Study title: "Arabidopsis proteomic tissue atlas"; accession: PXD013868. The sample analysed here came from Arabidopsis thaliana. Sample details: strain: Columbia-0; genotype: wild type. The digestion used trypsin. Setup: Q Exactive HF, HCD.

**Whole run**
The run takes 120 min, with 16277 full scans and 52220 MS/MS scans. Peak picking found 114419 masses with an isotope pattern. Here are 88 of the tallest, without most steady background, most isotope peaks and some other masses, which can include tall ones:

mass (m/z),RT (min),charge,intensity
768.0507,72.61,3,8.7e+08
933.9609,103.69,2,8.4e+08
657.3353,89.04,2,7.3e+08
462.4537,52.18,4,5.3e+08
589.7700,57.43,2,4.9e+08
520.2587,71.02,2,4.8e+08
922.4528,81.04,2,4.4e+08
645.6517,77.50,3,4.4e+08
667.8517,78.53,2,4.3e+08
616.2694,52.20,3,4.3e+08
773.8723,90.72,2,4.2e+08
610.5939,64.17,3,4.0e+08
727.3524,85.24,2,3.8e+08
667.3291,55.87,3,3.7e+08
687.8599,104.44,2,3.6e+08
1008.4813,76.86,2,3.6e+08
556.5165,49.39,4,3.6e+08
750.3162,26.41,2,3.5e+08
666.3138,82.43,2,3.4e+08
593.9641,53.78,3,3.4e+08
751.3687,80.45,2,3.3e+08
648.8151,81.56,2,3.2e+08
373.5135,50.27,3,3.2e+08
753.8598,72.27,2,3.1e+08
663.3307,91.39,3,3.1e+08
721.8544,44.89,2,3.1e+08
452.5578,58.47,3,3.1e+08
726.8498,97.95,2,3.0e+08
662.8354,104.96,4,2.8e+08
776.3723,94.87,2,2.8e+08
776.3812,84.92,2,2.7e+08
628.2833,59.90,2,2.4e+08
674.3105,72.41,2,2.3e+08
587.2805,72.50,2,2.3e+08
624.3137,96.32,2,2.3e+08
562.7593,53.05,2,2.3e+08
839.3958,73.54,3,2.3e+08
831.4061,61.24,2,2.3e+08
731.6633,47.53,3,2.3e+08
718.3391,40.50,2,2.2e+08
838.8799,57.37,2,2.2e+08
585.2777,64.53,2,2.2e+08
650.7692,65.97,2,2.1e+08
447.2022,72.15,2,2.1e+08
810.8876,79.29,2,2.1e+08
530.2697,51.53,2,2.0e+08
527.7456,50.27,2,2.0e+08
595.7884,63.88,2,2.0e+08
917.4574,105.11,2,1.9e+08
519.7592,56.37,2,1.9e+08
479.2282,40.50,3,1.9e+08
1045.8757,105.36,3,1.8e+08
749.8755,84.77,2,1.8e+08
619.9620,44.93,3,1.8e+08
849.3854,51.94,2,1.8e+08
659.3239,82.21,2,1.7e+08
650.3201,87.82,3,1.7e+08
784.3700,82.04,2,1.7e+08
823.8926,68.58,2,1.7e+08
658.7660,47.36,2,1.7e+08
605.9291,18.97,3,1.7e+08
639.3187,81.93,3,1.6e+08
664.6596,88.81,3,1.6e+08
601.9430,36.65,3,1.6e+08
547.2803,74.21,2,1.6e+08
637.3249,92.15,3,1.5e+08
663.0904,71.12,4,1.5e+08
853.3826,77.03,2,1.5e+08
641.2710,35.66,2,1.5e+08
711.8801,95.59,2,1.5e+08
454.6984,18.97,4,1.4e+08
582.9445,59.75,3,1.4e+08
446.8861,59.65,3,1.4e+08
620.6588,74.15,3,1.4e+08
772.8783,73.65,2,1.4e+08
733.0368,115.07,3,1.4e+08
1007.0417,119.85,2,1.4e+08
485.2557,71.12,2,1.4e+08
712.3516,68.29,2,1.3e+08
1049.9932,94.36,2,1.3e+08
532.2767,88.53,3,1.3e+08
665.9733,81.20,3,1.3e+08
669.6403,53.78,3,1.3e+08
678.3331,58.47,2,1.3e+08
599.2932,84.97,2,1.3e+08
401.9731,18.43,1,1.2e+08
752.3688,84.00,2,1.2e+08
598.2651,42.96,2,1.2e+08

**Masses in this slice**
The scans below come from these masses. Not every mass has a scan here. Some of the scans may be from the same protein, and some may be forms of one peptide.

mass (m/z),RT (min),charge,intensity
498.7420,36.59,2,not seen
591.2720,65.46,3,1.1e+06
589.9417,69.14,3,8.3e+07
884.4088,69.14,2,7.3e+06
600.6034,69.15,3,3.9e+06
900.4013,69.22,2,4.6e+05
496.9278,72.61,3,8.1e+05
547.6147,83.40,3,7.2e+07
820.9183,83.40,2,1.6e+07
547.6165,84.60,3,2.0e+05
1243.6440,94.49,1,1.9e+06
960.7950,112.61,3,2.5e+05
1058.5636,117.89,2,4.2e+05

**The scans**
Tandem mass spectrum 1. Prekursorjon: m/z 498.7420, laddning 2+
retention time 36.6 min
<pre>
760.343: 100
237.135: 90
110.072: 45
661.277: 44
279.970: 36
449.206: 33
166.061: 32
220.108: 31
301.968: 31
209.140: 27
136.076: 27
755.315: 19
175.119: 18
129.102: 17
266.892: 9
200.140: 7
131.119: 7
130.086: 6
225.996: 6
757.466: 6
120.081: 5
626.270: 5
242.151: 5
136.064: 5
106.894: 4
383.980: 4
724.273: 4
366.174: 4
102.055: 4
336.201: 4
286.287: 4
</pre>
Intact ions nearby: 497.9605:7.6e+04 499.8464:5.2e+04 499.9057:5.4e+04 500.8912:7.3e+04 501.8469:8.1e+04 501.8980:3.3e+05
Peptide: VHVC[Carbamidomethyl]YYR
Confidence: 75%
From: Small ribosomal subunit protein uS4z (RPS9B, Q9LXG1), if the peptide is right
Explained peaks:
  110.07 imm. H
  136.08 imm. Y
  175.12 y(1)
  209.14 a(2)
  237.14 b(2)
  336.20 b(3)
  449.21 y(6)²⁺
  661.28 y(4)
  760.34 y(5)

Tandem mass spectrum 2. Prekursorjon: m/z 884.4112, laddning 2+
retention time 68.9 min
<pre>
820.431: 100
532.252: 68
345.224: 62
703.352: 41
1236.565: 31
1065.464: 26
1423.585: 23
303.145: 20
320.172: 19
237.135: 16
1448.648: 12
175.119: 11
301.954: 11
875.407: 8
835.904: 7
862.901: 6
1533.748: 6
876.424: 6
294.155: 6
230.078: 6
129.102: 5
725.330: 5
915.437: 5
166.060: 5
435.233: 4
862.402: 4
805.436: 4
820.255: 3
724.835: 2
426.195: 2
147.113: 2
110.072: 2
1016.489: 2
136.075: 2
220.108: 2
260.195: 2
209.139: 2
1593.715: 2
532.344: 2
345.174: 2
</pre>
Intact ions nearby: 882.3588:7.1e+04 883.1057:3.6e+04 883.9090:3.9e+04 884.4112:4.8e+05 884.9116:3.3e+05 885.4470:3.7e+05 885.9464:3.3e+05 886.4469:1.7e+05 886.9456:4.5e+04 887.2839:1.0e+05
Peptide: YRPDGYTPDGWDGLR
Confidence: 99%
From: Beta-fructofuranosidase, insoluble isoenzyme CWINV2 (CWINV2, Q1PEF8)
Explained peaks:
  136.08 imm. Y
  175.12 y(1)
  303.15 b(2)-NH3
  320.17 b(2)
  345.22 y(3)
  532.25 b(4)
  703.35 y(6)
  724.84 y(13)²⁺
  875.41 p-H2O²⁺
  915.44 y(8)
  1016.49 y(9)
  1065.46 b(9)
  1236.57 y(11)
  1423.59 b(12)
  1448.65 y(13)
  1593.72 b(14)

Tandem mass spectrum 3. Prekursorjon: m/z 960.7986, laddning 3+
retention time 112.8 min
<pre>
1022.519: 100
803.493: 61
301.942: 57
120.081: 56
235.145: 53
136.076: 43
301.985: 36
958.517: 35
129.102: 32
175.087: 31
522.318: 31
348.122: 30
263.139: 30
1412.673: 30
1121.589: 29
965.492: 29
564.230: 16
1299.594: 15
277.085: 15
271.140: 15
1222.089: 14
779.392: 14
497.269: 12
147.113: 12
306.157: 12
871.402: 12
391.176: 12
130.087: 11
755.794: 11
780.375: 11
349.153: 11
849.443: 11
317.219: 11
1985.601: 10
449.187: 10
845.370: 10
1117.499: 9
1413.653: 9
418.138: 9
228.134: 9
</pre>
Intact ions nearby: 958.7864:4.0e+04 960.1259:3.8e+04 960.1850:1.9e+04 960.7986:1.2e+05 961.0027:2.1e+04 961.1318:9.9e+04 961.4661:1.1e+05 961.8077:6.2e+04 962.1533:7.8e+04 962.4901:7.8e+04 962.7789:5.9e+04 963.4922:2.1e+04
Peptide: YVADDPEKYFAIM[Oxidation]EAVGSVDM[Oxidation]SLGIK
Confidence: 90%
From: Acyl-coenzyme A oxidase 2, peroxisomal (ACX2, O65201)
Explained peaks:
  120.08 imm. F
  129.10 y(1)-H2O
  130.09 y(1)-NH3
  136.08 imm. Y
  147.11 y(1)
  228.13 int. AVG
  235.15 a(2)
  263.14 b(2)
  277.09 int. M[Oxidation]E
  317.22 y(3)
  348.12 int. M[Oxidation]EA
  564.23 b(5)
  779.39 y(7)
  958.52 y(10)-CH4SO
  965.49 y(9)
  1022.52 y(10)
  1121.59 y(11)
  1299.59 b(11)
  1412.67 b(12)

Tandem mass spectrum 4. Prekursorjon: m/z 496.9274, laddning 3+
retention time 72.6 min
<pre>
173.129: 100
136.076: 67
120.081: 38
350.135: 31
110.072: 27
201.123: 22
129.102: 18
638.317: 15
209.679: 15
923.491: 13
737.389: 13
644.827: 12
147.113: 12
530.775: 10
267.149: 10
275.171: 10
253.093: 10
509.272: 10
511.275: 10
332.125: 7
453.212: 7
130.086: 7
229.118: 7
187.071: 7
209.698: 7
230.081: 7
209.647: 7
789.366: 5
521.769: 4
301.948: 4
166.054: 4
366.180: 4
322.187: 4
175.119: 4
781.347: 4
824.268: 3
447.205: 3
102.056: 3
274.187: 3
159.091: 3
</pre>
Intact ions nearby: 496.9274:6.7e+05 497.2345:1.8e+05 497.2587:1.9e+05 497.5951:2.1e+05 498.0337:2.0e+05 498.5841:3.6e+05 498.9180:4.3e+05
Peptide: SLIDHSVVESFGAK
Confidence: 99%
From: Beta-fructofuranosidase, insoluble isoenzyme CWINV2 (CWINV2, Q1PEF8)
Explained peaks:
  102.06 imm. E
  110.07 imm. H
  120.08 imm. F
  129.10 y(1)-H2O
  130.09 y(1)-NH3
  147.11 y(1)
  173.13 a(2)
  201.12 b(2)
  229.12 int. ID
  253.09 int. DH
  275.17 y(3)
  366.18 int. IDH
  453.21 int. IDHS
  509.27 y(5)
  521.77 y(10)-H2O²⁺
  530.78 y(10)²⁺
  638.32 y(6)
  644.83 y(12)²⁺
  737.39 y(7)
  923.49 y(9)

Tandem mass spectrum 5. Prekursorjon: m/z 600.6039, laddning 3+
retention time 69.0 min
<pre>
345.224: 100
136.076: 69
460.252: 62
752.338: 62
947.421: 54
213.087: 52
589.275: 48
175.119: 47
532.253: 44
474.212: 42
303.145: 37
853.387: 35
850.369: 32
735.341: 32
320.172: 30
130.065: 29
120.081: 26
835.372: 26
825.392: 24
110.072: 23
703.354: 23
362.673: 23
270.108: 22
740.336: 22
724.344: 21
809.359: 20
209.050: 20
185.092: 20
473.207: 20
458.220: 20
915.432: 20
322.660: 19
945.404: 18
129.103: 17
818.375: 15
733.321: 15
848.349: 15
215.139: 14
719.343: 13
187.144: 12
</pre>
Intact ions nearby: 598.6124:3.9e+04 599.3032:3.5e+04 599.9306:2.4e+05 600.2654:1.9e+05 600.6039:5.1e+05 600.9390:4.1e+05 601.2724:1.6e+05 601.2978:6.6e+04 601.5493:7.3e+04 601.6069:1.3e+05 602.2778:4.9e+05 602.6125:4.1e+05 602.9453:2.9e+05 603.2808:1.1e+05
Against scan 2, this peptide measures about 31.98 Da heavier. Shared peaks include scan 2's b(2), b(4), y(1) and y(3). Shifted by that mass: that scan's y(6) to 735.34, y(8) to 947.42.
Peptide: YRPDGYTPDGW[Dioxidation]DGLR
Confidence: 85%
From: Beta-fructofuranosidase, insoluble isoenzyme CWINV2 (CWINV2, Q1PEF8)
Explained peaks:
  136.08 imm. Y
  175.12 y(1)
  185.09 int. PD-CO
  213.09 int. PD
  270.11 int. PDG
  303.15 b(2)-NH3
  320.17 b(2)
  345.22 y(3)
  460.25 y(4)
  474.21 y(8)²⁺
  532.25 b(4)
  589.28 b(5)
  724.34 a(6)
  735.34 y(6)
  752.34 b(6)
  825.39 a(7)
  835.37 b(7)-H2O
  850.37 y(7)
  853.39 b(7)
  947.42 y(8)

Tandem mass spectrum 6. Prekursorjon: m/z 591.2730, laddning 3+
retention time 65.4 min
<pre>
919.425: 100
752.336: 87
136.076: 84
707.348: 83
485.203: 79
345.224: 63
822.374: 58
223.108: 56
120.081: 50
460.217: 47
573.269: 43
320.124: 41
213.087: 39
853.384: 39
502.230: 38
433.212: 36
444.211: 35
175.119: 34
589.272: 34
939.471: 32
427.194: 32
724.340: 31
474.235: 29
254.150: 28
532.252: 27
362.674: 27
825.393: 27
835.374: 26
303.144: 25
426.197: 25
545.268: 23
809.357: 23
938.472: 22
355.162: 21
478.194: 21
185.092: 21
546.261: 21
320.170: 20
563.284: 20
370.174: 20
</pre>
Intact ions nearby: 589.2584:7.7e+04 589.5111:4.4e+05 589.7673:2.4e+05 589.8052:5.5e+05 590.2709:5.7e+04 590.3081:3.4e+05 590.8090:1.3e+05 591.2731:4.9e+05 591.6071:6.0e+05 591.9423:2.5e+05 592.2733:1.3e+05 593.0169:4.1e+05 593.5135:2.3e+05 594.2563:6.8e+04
Compared with scan 2, the neutral mass is about 3.99 Da heavier. Recurring here: that scan's b(2), b(4), y(1) and y(3). Shifted by that mass: scan 2's y(6) to 707.35, y(8) to 919.43.
Peptide: YRPDGYTPDGW[Trp->Kynurenin]DGLR
Confidence: 85%
From: Beta-fructofuranosidase, insoluble isoenzyme CWINV2 (CWINV2, Q1PEF8)
Explained peaks:
  136.08 imm. Y
  175.12 y(1)
  185.09 int. PD-CO
  213.09 int. PD
  303.14 b(2)-NH3
  320.17 b(2)
  345.22 y(3)
  427.19 b(7)²⁺
  460.22 y(8)²⁺
  502.23 y(9)-NH3²⁺
  532.25 b(4)
  589.27 b(5)
  707.35 y(6)
  724.34 a(6)
  752.34 b(6)
  822.37 y(7)
  825.39 a(7)
  835.37 b(7)-H2O
  853.38 b(7)
  919.43 y(8)

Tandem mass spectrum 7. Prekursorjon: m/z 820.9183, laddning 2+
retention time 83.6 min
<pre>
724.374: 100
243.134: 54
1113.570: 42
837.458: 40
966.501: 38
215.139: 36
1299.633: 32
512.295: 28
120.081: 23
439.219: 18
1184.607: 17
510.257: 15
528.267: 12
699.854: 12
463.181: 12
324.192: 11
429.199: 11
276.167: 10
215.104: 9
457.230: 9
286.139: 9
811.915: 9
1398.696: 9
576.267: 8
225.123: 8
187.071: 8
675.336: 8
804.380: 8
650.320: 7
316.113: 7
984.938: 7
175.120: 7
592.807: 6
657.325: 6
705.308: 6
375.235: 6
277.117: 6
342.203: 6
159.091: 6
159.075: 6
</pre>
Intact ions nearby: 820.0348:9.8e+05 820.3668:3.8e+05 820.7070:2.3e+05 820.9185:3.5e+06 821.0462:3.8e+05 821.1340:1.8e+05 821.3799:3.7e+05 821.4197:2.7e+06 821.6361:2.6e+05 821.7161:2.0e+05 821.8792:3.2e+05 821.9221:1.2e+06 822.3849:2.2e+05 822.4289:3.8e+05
Peptide: ELVDAFELPDHVTR
Confidence: 99%
From: Acyl-coenzyme A oxidase 2, peroxisomal (ACX2, O65201)
Explained peaks:
  120.08 imm. F
  159.08 int. DA-CO
  175.12 y(1)
  187.07 int. DA
  215.10 int. VD
  215.14 a(2)
  225.12 b(2)-H2O
  243.13 b(2)
  276.17 y(2)
  277.12 int. FE
  286.14 int. VDA
  324.19 b(3)-H2O
  342.20 b(3)
  375.24 y(3)
  439.22 b(4)-H2O
  457.23 b(4)
  463.18 int. DAFE
  510.26 b(5)-H2O
  512.30 y(4)
  528.27 b(5)
  592.81 y(10)²⁺
  650.32 y(11)²⁺
  657.33 b(6)-H2O
  675.34 b(6)
  699.85 y(12)²⁺
  724.37 y(6)
  804.38 b(7)
  811.92 p-H2O²⁺
  837.46 y(7)
  966.50 y(8)
  1113.57 y(9)
  1184.61 y(10)
  1299.63 y(11)
  1398.70 y(12)

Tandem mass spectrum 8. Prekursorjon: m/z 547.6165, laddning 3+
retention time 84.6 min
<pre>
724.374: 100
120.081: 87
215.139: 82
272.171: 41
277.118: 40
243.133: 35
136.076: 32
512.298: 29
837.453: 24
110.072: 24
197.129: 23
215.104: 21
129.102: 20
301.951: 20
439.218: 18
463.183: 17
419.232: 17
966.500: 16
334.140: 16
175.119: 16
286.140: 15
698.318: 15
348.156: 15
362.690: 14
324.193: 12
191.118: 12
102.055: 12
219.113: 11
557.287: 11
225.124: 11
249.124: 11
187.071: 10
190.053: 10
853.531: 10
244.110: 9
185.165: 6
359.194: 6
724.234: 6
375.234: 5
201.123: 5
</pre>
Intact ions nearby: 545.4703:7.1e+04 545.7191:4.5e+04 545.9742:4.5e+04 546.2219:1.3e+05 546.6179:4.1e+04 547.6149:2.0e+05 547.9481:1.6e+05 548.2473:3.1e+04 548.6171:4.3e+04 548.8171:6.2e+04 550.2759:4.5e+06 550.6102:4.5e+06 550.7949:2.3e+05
The same neutral mass as scan 7, in a different charge state. Shared peaks include scan 7's b(2), y(1), y(3), y(4), y(6), y(7) and y(8).
Peptide: ELVDAFELPDHVTR
Confidence: 99%
From: Acyl-coenzyme A oxidase 2, peroxisomal (ACX2, O65201)
Explained peaks:
  102.06 a(1)
  110.07 imm. H
  120.08 imm. F
  175.12 y(1)
  187.07 int. DA
  191.12 int. AF-CO
  201.12 int. VT
  215.10 int. VD
  215.14 a(2)
  219.11 int. AF
  225.12 b(2)-H2O
  243.13 b(2)
  249.12 int. FE-CO
  277.12 int. FE
  286.14 int. VDA
  324.19 b(3)-H2O
  334.14 int. DAF
  348.16 int. AFE
  362.69 y(6)²⁺
  375.23 y(3)
  419.23 y(7)²⁺
  439.22 b(4)-H2O
  463.18 int. DAFE
  512.30 y(4)
  557.29 y(9)²⁺
  724.37 y(6)
  837.45 y(7)
  966.50 y(8)

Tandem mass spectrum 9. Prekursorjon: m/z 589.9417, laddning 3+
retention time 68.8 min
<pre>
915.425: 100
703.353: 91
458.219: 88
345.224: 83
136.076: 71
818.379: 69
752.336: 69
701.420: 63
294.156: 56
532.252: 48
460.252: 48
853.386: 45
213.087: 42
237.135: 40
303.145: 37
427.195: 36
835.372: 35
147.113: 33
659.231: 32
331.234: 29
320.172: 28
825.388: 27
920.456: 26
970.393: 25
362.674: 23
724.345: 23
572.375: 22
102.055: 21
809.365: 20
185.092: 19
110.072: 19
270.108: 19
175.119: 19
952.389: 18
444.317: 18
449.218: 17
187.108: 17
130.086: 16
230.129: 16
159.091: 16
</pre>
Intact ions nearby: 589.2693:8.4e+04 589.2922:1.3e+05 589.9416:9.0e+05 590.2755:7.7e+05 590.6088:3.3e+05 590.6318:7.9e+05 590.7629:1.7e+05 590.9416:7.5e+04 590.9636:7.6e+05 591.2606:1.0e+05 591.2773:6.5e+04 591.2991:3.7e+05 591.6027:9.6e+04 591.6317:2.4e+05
The same neutral mass as scan 2, at another charge and at about the same time. Shared peaks include that scan's b(2), b(4), y(1), y(3), y(6) and y(8).
Peptide: YRPDGYTPDGWDGLR
Confidence: 99%
From: Beta-fructofuranosidase, insoluble isoenzyme CWINV2 (CWINV2, Q1PEF8)
Explained peaks:
  136.08 imm. Y
  159.09 imm. W
  175.12 y(1)
  185.09 int. PD-CO
  213.09 int. PD
  270.11 int. PDG
  303.15 b(2)-NH3
  320.17 b(2)
  345.22 y(3)
  427.20 b(7)²⁺
  449.22 y(8)-H2O²⁺
  458.22 y(8)²⁺
  460.25 y(4)
  532.25 b(4)
  703.35 y(6)
  724.35 a(6)
  752.34 b(6)
  818.38 y(7)
  825.39 a(7)
  835.37 b(7)-H2O
  853.39 b(7)
  915.43 y(8)

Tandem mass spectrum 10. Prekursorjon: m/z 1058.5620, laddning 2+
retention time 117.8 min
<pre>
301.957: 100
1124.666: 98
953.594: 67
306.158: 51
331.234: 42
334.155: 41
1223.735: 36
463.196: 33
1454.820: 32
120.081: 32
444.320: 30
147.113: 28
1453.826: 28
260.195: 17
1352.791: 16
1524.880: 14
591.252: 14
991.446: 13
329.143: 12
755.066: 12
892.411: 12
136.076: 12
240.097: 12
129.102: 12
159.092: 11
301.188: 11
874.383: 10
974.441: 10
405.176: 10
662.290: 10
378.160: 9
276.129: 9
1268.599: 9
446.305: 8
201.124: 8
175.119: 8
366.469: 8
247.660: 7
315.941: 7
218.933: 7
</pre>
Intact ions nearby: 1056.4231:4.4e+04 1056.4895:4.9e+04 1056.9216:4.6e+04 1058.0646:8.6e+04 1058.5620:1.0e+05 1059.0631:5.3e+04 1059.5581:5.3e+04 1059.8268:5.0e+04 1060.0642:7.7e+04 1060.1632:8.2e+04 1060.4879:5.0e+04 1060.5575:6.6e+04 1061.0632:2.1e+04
Peptide: WFEQATEVGNPDALLLALK with an M+1 precursor
Confidence: 99%
From: DNA polymerase V family (MSJ1.26, Q9FGF4)
Explained peaks:
  120.08 imm. F
  129.10 y(1)-H2O
  147.11 y(1)
  159.09 imm. W
  260.20 y(2)
  306.16 a(2)
  329.14 int. EQA
  331.23 y(3)
  334.16 b(2)
  405.18 int. FEQ
  444.32 y(4)
  463.20 b(3)
  591.25 b(4)
  662.29 b(5)
  874.38 b(7)-H2O
  953.59 y(9)
  974.44 b(8)-NH3
  991.45 b(8)
  1124.67 y(11)
  1223.74 y(12)
  1352.79 y(13)
  1453.83 y(14)
  1454.82 y(14) iso1
  1524.88 y(15)

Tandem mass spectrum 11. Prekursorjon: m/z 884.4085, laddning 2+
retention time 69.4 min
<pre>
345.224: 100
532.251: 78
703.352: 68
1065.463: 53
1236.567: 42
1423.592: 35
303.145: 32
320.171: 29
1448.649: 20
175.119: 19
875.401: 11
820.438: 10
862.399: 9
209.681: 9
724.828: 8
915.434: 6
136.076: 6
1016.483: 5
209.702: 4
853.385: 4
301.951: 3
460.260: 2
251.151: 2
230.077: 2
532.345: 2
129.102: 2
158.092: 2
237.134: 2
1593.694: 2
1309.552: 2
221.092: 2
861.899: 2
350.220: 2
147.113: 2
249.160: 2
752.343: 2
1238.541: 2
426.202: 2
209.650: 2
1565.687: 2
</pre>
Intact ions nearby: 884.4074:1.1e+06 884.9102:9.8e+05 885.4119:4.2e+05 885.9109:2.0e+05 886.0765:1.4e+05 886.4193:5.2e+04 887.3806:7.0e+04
The same neutral mass as scan 9, in a different charge state. The peaks in common include scan 9's b(2), b(4), b(6), b(7), y(1), y(3), y(6) and y(8).
Peptide: YRPDGYTPDGWDGLR
Confidence: 99%
From: Beta-fructofuranosidase, insoluble isoenzyme CWINV2 (CWINV2, Q1PEF8)
Explained peaks:
  136.08 imm. Y
  158.09 y(1)-NH3
  175.12 y(1)
  221.09 int. GY
  303.15 b(2)-NH3
  320.17 b(2)
  345.22 y(3)
  532.25 b(4)
  703.35 y(6)
  724.83 y(13)²⁺
  752.34 b(6)
  853.39 b(7)
  875.40 p-H2O²⁺
  915.43 y(8)
  1016.48 y(9)
  1065.46 b(9)
  1236.57 y(11)
  1423.59 b(12)
  1448.65 y(13)
  1593.69 b(14)

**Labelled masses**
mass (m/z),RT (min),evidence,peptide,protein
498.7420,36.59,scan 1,VHVC[Carbamidomethyl]YYR (uncertain),"RPS9B, if the peptide is right"
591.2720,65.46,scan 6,YRPDGYTPDGW[Trp->Kynurenin]DGLR,CWINV2
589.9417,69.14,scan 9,YRPDGYTPDGWDGLR,CWINV2
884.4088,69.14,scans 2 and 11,YRPDGYTPDGWDGLR,CWINV2
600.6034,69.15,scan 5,YRPDGYTPDGW[Dioxidation]DGLR,CWINV2
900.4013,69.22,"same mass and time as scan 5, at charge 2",YRPDGYTPDGW[Dioxidation]DGLR,CWINV2
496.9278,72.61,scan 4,SLIDHSVVESFGAK,CWINV2
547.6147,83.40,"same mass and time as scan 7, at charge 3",ELVDAFELPDHVTR,ACX2
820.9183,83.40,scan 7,ELVDAFELPDHVTR,ACX2
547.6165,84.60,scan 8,ELVDAFELPDHVTR,ACX2
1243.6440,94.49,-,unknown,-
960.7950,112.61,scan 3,YVADDPEKYFAIM[Oxidation]EAVGSVDM[Oxidation]SLGIK,ACX2
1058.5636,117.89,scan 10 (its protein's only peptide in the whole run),WFEQATEVGNPDALLLALK with an M+1 precursor,MSJ1.26 (rests on one peptide)

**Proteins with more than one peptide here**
- Scans 2, 4, 5, 6, 9 and 11: 2 peptides of Beta-fructofuranosidase, insoluble isoenzyme CWINV2 (CWINV2, Q1PEF8). These scans cover residues 294-308 and 525-538 of its 590 residues.
- Scans 3, 7 and 8: 2 peptides of Acyl-coenzyme A oxidase 2, peroxisomal (ACX2, O65201). These scans cover residues 121-146 and 660-673 of its 692 residues.